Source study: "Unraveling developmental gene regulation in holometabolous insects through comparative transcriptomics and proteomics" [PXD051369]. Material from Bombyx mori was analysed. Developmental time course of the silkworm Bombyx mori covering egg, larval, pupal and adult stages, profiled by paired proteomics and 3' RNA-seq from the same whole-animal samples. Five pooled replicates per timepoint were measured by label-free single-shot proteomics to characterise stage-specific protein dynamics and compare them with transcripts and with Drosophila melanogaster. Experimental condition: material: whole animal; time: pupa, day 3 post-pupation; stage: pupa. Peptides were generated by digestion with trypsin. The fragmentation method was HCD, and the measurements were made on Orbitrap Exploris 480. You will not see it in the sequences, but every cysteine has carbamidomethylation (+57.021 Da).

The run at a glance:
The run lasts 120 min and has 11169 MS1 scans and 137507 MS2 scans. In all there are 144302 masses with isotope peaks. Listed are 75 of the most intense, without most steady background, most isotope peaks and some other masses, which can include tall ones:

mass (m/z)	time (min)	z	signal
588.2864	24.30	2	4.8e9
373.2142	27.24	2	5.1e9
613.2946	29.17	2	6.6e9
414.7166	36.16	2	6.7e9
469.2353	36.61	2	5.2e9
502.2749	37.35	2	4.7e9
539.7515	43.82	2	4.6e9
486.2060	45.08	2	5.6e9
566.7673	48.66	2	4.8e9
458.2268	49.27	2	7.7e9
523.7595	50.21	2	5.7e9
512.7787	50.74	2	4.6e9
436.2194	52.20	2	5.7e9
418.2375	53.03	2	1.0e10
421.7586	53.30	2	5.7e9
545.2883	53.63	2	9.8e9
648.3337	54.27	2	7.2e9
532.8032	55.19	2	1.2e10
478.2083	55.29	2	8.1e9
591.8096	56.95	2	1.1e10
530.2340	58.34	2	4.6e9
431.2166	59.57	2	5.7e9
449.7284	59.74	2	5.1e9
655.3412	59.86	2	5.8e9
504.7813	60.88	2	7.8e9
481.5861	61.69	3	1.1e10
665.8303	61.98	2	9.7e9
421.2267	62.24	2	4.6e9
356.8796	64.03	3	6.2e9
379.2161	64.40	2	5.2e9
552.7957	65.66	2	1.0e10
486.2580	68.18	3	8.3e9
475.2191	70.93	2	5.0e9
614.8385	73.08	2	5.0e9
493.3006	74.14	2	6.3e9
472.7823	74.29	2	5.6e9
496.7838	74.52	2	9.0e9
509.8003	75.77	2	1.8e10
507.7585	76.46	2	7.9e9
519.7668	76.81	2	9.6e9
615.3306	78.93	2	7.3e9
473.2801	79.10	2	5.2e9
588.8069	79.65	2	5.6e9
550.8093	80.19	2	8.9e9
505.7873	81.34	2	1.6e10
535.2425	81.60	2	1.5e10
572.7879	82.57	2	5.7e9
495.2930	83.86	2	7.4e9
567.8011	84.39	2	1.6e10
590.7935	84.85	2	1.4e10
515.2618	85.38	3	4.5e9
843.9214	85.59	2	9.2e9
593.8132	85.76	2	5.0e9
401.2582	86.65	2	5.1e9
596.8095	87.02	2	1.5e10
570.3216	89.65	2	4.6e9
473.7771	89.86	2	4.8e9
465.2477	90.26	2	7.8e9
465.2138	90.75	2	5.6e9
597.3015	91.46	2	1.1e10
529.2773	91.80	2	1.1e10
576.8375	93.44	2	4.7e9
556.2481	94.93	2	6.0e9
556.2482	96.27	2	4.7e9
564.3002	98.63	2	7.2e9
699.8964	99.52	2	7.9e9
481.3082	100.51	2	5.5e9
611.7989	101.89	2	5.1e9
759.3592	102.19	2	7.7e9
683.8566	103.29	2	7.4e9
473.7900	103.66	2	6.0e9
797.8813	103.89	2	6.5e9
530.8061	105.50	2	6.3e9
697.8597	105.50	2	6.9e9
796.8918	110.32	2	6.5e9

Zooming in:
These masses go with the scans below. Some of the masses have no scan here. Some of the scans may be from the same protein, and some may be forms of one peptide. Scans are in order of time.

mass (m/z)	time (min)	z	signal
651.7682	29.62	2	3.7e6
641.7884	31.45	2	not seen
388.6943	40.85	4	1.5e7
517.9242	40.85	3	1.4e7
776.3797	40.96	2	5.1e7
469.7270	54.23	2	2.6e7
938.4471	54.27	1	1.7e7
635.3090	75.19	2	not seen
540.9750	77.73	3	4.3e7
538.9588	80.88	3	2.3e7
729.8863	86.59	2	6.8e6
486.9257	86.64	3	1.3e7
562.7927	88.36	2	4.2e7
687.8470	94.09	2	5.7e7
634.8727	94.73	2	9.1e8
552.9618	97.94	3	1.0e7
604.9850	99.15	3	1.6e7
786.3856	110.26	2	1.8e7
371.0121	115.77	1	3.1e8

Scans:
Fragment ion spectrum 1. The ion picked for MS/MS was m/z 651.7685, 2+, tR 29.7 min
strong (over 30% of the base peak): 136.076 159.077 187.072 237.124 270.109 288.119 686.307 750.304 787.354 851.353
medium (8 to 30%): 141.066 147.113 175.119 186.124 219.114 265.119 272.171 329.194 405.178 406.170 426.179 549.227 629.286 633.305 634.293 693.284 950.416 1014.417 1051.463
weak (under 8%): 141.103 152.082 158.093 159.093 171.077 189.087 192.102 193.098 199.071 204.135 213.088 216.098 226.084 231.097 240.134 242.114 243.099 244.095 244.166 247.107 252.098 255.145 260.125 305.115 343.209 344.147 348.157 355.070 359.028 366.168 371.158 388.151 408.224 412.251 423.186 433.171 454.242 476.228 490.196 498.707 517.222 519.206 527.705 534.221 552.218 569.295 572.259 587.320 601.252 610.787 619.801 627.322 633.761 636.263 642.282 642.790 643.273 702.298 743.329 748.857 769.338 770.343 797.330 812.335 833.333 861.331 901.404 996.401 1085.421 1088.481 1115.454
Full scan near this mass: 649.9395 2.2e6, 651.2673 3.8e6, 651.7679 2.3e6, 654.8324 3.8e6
Possible peptides:
1. GETYTGGCM[+15.9949]GPR isolated at M+1 | high, 99%
Annotation: {"immonium Y": 136.076, "y1-NH3": 158.093, "a2": 159.077, "y1": 175.119, "b2": 187.072, "internal ET-H2O": 213.088, "internal TGG": 216.098, "internal ET": 231.097, "internal TY-CO": 237.124, "internal TY-H2O": 247.107, "y2-NH3": 255.145, "a3": 260.125, "internal TY": 265.119, "b3-H2O": 270.109, "y2": 272.171, "b3": 288.119, "y3": 329.194, "internal TYT-H2O": 348.157, "internal TYT": 366.168, "internal TYTG": 423.186, "y8^2+": 426.179, "b4-H2O": 433.171, "y4": 476.228, "y9-H2O^2+": 498.707, "b5-H2O": 534.221, "y10-H2O^2+": 549.227, "y5-CH4SO": 572.259, "y6-CH4SO": 629.286, "y5": 636.263, "y7-CH4SO": 686.307, "y6": 693.284, "y7": 750.304, "y8-CH4SO": 787.354, "y8": 851.353, "y9-CH4SO": 950.416, "y9-H2O": 996.401, "y9": 1014.417, "y10-CH4SO": 1051.463, "y10": 1115.454}

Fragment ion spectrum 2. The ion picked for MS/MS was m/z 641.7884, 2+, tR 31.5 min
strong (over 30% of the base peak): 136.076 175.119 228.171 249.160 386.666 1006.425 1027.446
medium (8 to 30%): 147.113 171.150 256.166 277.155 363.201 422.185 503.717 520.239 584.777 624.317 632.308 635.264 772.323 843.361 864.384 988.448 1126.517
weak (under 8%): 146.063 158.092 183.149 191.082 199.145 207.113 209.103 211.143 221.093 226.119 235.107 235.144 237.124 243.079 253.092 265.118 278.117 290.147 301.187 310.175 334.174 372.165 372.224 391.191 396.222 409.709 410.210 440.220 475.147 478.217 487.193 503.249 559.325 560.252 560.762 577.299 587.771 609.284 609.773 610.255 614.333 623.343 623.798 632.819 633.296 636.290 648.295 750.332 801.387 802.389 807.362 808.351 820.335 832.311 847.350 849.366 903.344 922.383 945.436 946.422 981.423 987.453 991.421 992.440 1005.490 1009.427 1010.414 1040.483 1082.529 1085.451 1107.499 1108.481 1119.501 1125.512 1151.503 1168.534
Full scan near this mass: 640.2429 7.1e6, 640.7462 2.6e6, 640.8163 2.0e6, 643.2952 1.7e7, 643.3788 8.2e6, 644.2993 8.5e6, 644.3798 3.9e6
Possible peptides:
1. YIYAHDETDR | high, 99%
Annotation: {"immonium Y": 136.076, "y1-NH3": 158.092, "y1": 175.119, "internal YA-CO": 207.113, "internal AH": 209.103, "internal YA": 235.107, "a2": 249.160, "internal HD": 253.092, "b2": 277.155, "y2": 290.147, "internal YAH": 372.165, "y6^2+": 386.666, "y3": 391.191, "y7^2+": 422.185, "b3": 440.220, "internal YAHD": 487.193, "y8^2+": 503.717, "y4": 520.239, "y9^2+": 560.252, "y5": 635.264, "y6": 772.323, "y7": 843.361, "y8": 1006.425, "y9": 1119.501}

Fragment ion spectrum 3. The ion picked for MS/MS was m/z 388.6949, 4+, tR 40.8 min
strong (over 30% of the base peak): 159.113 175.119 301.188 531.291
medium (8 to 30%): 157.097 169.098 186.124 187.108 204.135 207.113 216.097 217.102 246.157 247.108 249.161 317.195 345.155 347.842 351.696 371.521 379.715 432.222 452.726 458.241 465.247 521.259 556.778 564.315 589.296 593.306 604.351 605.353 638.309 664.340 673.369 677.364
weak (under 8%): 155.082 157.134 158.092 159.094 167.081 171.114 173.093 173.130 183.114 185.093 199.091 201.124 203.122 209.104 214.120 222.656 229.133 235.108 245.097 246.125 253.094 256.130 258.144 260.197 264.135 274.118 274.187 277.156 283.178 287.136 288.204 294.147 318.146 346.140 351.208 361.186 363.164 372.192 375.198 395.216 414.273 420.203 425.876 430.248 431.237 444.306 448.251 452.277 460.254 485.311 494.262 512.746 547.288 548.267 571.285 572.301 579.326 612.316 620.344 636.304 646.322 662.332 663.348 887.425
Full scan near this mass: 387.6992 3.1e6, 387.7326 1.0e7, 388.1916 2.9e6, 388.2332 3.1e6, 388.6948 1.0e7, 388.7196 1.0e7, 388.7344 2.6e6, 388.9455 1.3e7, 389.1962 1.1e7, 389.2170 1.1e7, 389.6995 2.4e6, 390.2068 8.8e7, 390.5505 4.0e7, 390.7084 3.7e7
Relative to scan 2, the neutral mass is about 269.19 Da heavier. Recurring here: that scan's b2 and y1. Moved by the same mass, divided by the ion's charge: that scan's y6^2+ to 521.259 (y8^2+ here), y7^2+ to 556.778 (y9^2+ here), y8^2+ to 638.309 (y10^2+ here).
Possible peptides:
1. YIYAHDETDRLR | high, 99%
Annotation: {"y1-NH3": 158.092, "y1": 175.119, "y3^2+": 222.656, "a2": 249.161, "b2": 277.156, "y2": 288.204, "y8^3+": 347.842, "y9^3+": 371.521, "y6^2+": 395.216, "y10^3+": 425.876, "y3": 444.306, "y7^2+": 452.726, "y8-NH3^2+": 512.746, "y8^2+": 521.259, "y9-NH3^2+": 548.267, "y9^2+": 556.778, "y10^2+": 638.309, "y7-NH3": 887.425}

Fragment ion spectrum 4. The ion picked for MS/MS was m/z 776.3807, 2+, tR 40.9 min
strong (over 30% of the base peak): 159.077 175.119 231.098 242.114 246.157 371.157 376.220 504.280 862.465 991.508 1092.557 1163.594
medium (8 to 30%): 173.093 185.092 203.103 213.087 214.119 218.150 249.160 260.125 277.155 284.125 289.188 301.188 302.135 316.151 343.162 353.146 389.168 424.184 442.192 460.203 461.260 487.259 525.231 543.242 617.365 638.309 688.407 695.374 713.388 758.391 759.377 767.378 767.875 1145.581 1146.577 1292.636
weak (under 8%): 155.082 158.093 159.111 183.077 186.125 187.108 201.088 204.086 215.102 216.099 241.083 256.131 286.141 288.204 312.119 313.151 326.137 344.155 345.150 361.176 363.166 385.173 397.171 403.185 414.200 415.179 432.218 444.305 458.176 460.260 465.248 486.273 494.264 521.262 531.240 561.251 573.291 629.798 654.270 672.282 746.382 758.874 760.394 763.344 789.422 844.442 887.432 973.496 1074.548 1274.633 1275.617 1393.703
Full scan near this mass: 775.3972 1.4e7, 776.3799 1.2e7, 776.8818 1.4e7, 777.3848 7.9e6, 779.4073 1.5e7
Same neutral mass as scan 3, at another charge and at about the same time. Recurring here: that scan's b2, y1, y2, y3, y8^2+ and y10^2+.
Possible peptides:
1. YIYAHDETDRLR | fairly high, 90%
Annotation: {"y1-NH3": 158.093, "y1": 175.119, "a2": 249.160, "b2": 277.155, "y2": 288.204, "y3": 444.305, "y8^2+": 521.262, "y10-NH3^2+": 629.798, "y10^2+": 638.309, "b6": 763.344, "precursor-H2O^2+": 767.378, "precursor-NH3^2+": 767.875, "y6": 789.422, "y7-NH3": 887.432, "y10": 1275.617}

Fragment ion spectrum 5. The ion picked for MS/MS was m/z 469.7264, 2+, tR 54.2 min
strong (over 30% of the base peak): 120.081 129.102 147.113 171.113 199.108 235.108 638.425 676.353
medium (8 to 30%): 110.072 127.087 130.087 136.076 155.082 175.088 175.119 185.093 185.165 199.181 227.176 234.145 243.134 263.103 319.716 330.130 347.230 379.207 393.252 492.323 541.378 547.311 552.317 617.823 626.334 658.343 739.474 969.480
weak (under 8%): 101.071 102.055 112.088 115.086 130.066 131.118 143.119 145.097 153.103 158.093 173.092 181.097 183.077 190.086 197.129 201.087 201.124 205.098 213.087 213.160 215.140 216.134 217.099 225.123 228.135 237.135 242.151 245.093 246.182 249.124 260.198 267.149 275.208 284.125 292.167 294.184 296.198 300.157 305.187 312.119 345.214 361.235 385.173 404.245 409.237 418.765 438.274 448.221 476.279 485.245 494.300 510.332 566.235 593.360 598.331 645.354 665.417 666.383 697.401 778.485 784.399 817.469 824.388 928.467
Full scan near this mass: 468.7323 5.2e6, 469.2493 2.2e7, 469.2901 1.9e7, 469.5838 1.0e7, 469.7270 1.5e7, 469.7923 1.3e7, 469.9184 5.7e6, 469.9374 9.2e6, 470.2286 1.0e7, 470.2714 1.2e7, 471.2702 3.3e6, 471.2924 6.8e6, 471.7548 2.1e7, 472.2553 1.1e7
Possible peptides:
1. DFEAEISK | high, 99%
Annotation: {"immonium E": 102.055, "immonium F": 120.081, "y1-H2O": 129.102, "y1-NH3": 130.087, "y1": 147.113, "y2-H2O": 216.134, "y2": 234.145, "a2": 235.108, "b2-H2O": 245.093, "b2": 263.103, "internal EAE-H2O": 312.119, "internal EAE": 330.130, "y3": 347.230, "y5": 547.311, "y6-H2O": 658.343, "y6": 676.353}
Likely interfering peptide: DPATDQLINYKK [z=3] - b2 213.087, y2 275.208, b3 284.125, b4 385.173, y3 438.274, y4 552.317, y6 778.485

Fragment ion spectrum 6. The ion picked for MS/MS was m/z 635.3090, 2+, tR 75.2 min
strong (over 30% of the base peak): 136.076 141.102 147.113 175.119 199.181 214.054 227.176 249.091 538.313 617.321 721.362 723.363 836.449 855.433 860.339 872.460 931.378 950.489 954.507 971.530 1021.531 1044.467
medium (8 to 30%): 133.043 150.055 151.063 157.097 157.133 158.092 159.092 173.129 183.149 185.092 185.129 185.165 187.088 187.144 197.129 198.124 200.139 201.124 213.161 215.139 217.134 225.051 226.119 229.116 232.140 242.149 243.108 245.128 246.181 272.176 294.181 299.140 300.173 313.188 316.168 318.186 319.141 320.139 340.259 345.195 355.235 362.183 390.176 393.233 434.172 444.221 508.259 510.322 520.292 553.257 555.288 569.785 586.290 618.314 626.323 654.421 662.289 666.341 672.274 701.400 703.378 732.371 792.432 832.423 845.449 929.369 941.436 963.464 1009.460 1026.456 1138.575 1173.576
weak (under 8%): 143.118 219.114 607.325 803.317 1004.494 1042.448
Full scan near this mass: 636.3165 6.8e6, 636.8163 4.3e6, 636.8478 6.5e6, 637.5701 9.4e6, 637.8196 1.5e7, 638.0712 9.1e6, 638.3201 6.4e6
Possible peptides:
1. TM[+15.9949]ANLGLCAFR | high, 99%
Annotation: {"immonium C(cam)": 133.043, "y1-NH3": 158.092, "y1": 175.119, "b2-CH4SO": 185.092, "b2": 249.091, "y6^2+": 362.183, "b4": 434.172, "y4": 553.257, "y5": 666.341, "y6": 723.363, "y7": 836.449, "y8": 950.489, "y9-NH3": 1004.494, "y9": 1021.531}
Likely interfering peptide: LIIAGMSCYSR [z=2] - b2 227.176, b3 340.259, y5 672.274, y6 803.317, y7 860.339, y8 931.378, y9 1044.467

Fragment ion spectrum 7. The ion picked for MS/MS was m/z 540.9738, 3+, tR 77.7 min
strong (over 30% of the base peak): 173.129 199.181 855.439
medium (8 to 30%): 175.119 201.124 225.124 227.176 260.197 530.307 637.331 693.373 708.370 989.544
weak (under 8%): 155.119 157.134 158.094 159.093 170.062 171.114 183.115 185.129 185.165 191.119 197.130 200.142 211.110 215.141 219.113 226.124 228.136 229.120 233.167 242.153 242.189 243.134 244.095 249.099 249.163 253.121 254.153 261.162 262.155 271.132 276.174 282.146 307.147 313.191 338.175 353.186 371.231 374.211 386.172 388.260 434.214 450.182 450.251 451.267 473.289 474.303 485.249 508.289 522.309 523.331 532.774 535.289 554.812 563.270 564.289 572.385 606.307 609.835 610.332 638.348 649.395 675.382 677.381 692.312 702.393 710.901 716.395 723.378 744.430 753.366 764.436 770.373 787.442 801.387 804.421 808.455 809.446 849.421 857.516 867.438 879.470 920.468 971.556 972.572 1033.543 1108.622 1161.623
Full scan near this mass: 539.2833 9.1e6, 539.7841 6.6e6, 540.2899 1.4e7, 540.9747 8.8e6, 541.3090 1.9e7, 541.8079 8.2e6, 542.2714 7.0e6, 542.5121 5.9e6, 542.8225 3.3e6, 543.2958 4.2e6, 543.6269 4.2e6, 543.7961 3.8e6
Possible peptides:
1. TVALQHNLGDALQLK | high, 99%
Annotation: {"a2": 173.129, "b2-H2O": 183.115, "b2": 201.124, "y2-H2O": 242.189, "internal GDA": 244.095, "b3-H2O": 254.153, "y2": 260.197, "internal ALQ": 313.191, "y3-NH3": 371.231, "y3": 388.260, "internal ALQH": 450.251, "y10^2+": 554.812, "y5": 572.385, "y11-H2O^2+": 609.835, "y11-NH3^2+": 610.332, "y12^2+": 675.382, "y13-NH3^2+": 702.393, "y13^2+": 710.901, "y7": 744.430, "y8": 857.516, "y9": 971.556, "y10": 1108.622}

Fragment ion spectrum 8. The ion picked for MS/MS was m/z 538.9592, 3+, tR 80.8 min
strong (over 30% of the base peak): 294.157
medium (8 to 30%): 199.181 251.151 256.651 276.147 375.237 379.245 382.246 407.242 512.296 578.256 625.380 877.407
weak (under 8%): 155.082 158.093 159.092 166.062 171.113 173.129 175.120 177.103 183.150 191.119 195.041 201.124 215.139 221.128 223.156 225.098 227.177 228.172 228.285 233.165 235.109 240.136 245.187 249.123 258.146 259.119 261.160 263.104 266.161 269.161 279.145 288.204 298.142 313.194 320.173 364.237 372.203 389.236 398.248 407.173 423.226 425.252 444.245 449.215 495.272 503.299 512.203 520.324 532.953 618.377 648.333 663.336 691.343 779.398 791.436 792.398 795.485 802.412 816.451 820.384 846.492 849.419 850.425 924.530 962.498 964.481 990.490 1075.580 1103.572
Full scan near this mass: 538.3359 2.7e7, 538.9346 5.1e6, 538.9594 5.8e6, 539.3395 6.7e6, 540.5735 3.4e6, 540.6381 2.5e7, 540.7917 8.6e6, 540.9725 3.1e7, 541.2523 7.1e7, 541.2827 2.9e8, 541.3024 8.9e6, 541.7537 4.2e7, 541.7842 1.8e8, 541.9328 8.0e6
Possible peptides:
1. RYEELEGIIHSIR | high, 99%
Annotation: {"y1-NH3": 158.093, "y1": 175.120, "y4^2+": 256.651, "y2": 288.204, "y5^2+": 313.194, "b2": 320.173, "internal IIH": 364.237, "y3": 375.237, "y7^2+": 398.248, "b3": 449.215, "y4-NH3": 495.272, "y4": 512.296, "precursor-H2O^3+": 532.953, "b4": 578.256, "y5": 625.380, "b5": 691.343, "y7": 795.485, "b6": 820.384, "b7": 877.407, "y8": 924.530, "a8": 962.498, "b8": 990.490, "a9": 1075.580, "b9": 1103.572}

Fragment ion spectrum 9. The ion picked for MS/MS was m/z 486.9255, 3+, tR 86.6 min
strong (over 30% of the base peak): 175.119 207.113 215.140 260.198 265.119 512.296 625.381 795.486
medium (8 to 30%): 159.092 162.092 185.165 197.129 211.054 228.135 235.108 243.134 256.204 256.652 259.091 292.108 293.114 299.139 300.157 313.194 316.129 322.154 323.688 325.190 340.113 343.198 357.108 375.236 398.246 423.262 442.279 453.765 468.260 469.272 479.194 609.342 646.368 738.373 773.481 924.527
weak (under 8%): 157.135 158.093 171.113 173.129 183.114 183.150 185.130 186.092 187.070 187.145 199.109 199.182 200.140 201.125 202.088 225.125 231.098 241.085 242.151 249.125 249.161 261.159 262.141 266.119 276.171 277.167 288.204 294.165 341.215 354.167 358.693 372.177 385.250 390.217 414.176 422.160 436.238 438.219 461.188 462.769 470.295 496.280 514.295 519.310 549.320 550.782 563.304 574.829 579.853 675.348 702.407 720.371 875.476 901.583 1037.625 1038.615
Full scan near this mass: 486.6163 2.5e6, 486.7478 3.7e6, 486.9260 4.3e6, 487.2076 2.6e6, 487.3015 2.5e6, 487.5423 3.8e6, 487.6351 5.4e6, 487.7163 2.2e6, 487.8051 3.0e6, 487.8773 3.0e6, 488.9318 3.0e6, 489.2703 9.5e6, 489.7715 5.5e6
Compared with scan 8, the neutral mass is about 156.10 Da lighter. The peaks in common include scan 8's y3, y4, y4^2+, y5, y5^2+, y7, y7^2+ and y8. Shifted by that mass: that scan's b3 to 293.114 (b2 here), b4 to 422.160 (b3 here).
Possible peptides:
1. YEELEGIIHSIR | high, 99%
Annotation: {"y1-NH3": 158.093, "y1": 175.119, "y4^2+": 256.652, "a2": 265.119, "y2": 288.204, "b2": 293.114, "internal LEG": 300.157, "y5^2+": 313.194, "internal EEL-H2O": 354.167, "internal EEL": 372.177, "y3": 375.236, "y7^2+": 398.246, "b3": 422.160, "y8-H2O^2+": 453.765, "y8^2+": 462.769, "y4": 512.296, "y9^2+": 519.310, "y10-H2O^2+": 574.829, "y5": 625.381, "y7": 795.486, "y8": 924.527}

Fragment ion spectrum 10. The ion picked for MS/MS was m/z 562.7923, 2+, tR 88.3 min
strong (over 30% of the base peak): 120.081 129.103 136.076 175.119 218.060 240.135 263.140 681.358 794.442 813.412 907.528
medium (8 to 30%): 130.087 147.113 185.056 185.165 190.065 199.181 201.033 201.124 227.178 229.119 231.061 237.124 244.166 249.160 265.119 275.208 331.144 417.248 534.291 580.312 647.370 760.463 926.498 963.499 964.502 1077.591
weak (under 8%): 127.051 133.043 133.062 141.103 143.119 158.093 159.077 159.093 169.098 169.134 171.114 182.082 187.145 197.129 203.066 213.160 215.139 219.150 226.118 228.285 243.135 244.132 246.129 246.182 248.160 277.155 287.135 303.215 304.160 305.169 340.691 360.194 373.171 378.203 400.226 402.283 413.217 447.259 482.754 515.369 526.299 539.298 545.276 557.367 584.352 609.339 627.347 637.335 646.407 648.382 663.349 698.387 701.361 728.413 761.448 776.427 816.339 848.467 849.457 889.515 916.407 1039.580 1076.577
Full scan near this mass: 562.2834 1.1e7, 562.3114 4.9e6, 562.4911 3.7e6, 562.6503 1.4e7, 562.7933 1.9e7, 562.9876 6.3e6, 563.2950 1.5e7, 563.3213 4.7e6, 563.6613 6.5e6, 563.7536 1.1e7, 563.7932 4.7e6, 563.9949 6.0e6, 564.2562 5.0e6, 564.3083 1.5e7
Possible peptides:
1. GCLLTYLER | high, 99%
Annotation: {"immonium C(cam)": 133.043, "immonium Y": 136.076, "y1-NH3": 158.093, "y1": 175.119, "internal LT-CO": 187.145, "a2": 190.065, "internal LT-H2O": 197.129, "internal LL-CO": 199.181, "internal LT": 215.139, "b2": 218.060, "internal LL": 227.178, "internal TY-CO": 237.124, "internal LE": 243.135, "internal YL-CO": 249.160, "internal TY": 265.119, "internal YL": 277.155, "y2-NH3": 287.135, "y2": 304.160, "b3": 331.144, "internal LTY-H2O": 360.194, "internal LTY": 378.203, "y3": 417.248, "b5": 545.276, "y4": 580.312, "y5-H2O": 663.349, "y5": 681.358, "y6-H2O": 776.427, "y6": 794.442, "y7-H2O": 889.515, "y7": 907.528}

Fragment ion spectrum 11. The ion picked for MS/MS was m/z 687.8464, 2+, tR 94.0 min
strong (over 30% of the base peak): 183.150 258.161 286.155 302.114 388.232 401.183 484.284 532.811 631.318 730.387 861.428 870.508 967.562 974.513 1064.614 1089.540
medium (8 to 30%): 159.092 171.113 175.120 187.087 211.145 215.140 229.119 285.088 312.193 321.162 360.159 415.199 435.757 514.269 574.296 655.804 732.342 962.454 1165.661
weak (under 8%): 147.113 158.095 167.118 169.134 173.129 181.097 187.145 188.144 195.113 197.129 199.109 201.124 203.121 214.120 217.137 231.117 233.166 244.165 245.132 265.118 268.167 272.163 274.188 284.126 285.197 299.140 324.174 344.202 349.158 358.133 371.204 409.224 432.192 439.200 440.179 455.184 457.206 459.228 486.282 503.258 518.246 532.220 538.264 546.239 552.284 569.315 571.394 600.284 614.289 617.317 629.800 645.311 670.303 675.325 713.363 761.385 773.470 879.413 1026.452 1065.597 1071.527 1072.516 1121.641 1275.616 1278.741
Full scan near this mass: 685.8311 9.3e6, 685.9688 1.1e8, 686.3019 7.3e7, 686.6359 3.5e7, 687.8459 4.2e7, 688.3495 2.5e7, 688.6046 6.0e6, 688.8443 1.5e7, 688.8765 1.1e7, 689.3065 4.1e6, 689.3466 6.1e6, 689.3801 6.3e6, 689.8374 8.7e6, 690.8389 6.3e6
Possible peptides:
1. VWDLMVGADNVR | high, 99%
Annotation: {"y1-NH3": 158.095, "immonium W": 159.092, "y1": 175.120, "internal DL-CO": 201.124, "internal MV-CO": 203.121, "internal NV": 214.120, "internal LM-CO": 217.137, "internal DL": 229.119, "internal MV": 231.117, "internal LM": 245.132, "a2": 258.161, "y2": 274.188, "b2": 286.155, "internal WD": 302.114, "internal LMV": 344.202, "internal DLM": 360.159, "y3-NH3": 371.204, "y3": 388.232, "b3": 401.183, "internal WDL": 415.199, "internal DLMV": 459.228, "y4": 503.258, "b4": 514.269, "internal WDLM": 546.239, "y5": 574.296, "y6-NH3": 614.289, "a5": 617.317, "y11-NH3^2+": 629.800, "y6": 631.318, "b5": 645.311, "y7-NH3": 713.363, "y7": 730.387, "y8": 861.428, "y9": 974.513, "y10-H2O": 1071.527, "y10-NH3": 1072.516, "y10": 1089.540, "y11": 1275.616}

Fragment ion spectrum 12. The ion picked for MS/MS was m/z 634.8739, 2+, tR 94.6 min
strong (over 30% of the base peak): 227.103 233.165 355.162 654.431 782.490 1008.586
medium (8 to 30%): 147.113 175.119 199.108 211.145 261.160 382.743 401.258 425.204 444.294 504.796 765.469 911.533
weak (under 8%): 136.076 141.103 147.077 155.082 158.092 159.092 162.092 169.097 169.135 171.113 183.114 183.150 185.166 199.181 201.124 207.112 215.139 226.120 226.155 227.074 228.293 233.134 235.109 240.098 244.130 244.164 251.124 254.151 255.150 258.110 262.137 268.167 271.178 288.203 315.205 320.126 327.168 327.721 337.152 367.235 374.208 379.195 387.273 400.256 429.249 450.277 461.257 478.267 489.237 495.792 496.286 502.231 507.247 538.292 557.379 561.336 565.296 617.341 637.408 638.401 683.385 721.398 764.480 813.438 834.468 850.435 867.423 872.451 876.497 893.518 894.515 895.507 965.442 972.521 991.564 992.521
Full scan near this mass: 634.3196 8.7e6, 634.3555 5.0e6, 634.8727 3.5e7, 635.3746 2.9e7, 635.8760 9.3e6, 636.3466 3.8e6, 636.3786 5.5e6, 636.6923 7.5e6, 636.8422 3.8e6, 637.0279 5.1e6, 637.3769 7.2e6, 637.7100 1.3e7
Possible peptides: none found

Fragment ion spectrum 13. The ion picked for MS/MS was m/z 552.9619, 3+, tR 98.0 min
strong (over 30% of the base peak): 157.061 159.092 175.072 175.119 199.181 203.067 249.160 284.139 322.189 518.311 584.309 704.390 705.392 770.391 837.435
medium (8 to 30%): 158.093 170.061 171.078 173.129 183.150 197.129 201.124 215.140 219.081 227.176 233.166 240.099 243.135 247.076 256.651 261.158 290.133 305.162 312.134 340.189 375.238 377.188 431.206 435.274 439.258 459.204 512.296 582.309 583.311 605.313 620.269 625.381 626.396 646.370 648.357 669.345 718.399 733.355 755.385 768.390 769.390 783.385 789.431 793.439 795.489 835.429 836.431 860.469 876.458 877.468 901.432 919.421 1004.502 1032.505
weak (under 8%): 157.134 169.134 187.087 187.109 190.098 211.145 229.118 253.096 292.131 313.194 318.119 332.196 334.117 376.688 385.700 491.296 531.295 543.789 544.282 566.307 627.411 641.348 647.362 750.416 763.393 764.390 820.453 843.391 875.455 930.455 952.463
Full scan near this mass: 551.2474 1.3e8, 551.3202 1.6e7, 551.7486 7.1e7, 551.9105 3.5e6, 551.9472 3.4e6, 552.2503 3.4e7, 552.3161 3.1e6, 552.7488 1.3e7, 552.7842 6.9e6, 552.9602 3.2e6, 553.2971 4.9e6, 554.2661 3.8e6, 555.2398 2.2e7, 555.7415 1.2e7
Possible peptides:
1. [+42.0106]-RYEELEGIIHSIR | low, 45%
2. another sequence or form | low, 55%
Annotation: {"y1-NH3": 158.093, "y1": 175.119, "y4^2+": 256.651, "y5^2+": 313.194, "y3": 375.238, "y4": 512.296, "b4": 620.269, "y5": 625.381, "y11^2+": 648.357, "b5": 733.355, "y7": 795.489, "b7": 919.421, "b8": 1032.505}

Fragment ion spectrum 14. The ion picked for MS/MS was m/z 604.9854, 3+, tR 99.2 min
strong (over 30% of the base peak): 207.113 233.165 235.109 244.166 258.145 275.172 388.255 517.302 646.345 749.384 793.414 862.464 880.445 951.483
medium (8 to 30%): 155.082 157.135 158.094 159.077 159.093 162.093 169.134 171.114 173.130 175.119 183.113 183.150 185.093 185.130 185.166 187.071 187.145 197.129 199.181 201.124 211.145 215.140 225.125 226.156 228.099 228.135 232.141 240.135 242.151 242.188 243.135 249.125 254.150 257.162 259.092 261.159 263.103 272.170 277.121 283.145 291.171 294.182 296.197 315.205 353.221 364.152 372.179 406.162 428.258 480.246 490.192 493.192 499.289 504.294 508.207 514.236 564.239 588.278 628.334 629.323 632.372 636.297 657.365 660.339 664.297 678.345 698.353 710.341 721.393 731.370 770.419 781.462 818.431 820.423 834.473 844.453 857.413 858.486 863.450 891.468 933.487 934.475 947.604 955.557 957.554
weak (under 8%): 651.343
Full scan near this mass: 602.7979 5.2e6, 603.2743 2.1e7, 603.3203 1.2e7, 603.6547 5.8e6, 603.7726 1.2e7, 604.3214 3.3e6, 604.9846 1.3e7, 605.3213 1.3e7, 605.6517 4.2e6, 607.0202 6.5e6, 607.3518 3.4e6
Possible peptides:
1. IKDFSSALASFEELQK | high, 99%
Annotation: {"b2": 242.188, "y2-H2O": 257.162, "y2-NH3": 258.145, "y2": 275.172, "internal SFE": 364.152, "internal EEL": 372.179, "y3": 388.255, "internal FEE": 406.162, "internal SFEE": 493.192, "y4-H2O": 499.289, "y4": 517.302, "y5-H2O": 628.334, "y5-NH3": 629.323, "y5": 646.345, "b6-H2O": 660.339, "b6": 678.345, "a7": 721.393, "b7-H2O": 731.370, "b7": 749.384, "y6": 793.414, "a8": 834.473, "b8-H2O": 844.453, "b8": 862.464, "y7": 880.445, "y8": 951.483}

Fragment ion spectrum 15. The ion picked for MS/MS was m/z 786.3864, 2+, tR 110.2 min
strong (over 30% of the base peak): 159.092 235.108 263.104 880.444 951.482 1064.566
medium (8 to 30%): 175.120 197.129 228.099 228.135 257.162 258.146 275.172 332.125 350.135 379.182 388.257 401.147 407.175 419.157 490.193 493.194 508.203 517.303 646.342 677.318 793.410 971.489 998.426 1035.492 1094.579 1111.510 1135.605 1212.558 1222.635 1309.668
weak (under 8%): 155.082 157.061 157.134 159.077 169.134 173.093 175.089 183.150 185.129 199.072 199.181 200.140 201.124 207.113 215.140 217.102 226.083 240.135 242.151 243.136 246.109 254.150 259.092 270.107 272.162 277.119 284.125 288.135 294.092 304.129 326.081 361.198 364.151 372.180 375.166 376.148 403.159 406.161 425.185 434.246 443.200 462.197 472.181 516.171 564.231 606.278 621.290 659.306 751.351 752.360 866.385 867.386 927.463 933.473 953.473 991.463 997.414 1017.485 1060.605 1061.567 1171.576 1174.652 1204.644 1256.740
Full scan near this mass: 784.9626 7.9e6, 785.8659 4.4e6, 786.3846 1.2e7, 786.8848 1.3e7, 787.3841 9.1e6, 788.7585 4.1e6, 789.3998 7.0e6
Relative to scan 14, this peptide measures about 241.18 Da lighter. The peaks in common include scan 14's y2, y3, y4, y5, y6, y7 and y8. Shifted by that mass: that scan's b7 to 508.203 (b5 here), b8 to 621.290 (b6 here).
Possible peptides:
1. DFSSALASFEELQK | high, 99%
Annotation: {"internal AL-CO": 157.134, "internal SA": 159.077, "internal AL": 185.129, "internal EL-CO": 215.140, "internal SSA-H2O": 228.099, "a2": 235.108, "internal LQ": 242.151, "internal EL": 243.136, "internal SSA": 246.109, "internal SAL-H2O": 254.150, "y2-H2O": 257.162, "y2-NH3": 258.146, "internal EE": 259.092, "b2": 263.104, "internal SAL": 272.162, "y2": 275.172, "internal FE": 277.119, "b3-H2O": 332.125, "b3": 350.135, "internal SFE": 364.151, "internal EEL": 372.180, "y3": 388.257, "internal FEE": 406.161, "b4-H2O": 419.157, "b5-H2O": 490.193, "internal SFEE": 493.194, "b5": 508.203, "y4": 517.303, "b6": 621.290, "y5": 646.342, "y6": 793.410, "y7": 880.444, "y8-H2O": 933.473, "y8": 951.482, "y9": 1064.566, "y10": 1135.605, "y11": 1222.635, "y12": 1309.668}

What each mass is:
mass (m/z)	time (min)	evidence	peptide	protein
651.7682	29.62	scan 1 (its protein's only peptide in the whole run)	GETYTGGCM[+15.9949]GPR isolated at M+1	Transmembrane protein 50A (A0A8R2ALW3) (rests on one peptide)
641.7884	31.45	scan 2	YIYAHDETDR	eIF3-S8
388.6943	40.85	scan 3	YIYAHDETDRLR	eIF3-S8
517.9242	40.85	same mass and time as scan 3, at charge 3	YIYAHDETDRLR	eIF3-S8
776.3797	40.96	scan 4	YIYAHDETDRLR	eIF3-S8
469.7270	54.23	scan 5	DFEAEISK	a variant or close relative of eIF3-S8
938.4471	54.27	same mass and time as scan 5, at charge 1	DFEAEISK	a variant or close relative of eIF3-S8
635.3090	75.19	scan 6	TM[+15.9949]ANLGLCAFR	eIF3-S8
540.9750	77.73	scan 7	TVALQHNLGDALQLK	eIF3-S8
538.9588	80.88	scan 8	RYEELEGIIHSIR	eIF3-S8
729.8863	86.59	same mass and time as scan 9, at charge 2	YEELEGIIHSIR	eIF3-S8
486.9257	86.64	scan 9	YEELEGIIHSIR	eIF3-S8
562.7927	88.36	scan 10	GCLLTYLER	eIF3-S8
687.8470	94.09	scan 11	VWDLMVGADNVR	eIF3-S8
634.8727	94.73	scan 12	unknown	-
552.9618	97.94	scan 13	[+42.0106]-RYEELEGIIHSIR (only a guess)	eIF3-S8, if the peptide is right
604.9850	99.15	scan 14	IKDFSSALASFEELQK	eIF3-S8
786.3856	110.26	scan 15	DFSSALASFEELQK	eIF3-S8
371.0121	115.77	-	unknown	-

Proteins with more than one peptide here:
- Scans 2, 3, 4, 5, 6, 7, 8, 9, 10, 11, 14 and 15: 11 peptides of Eukaryotic translation initiation factor 3 subunit C (eIF3-S8, Q0ZB76) or of its close relatives. Scan 13 may belong here too.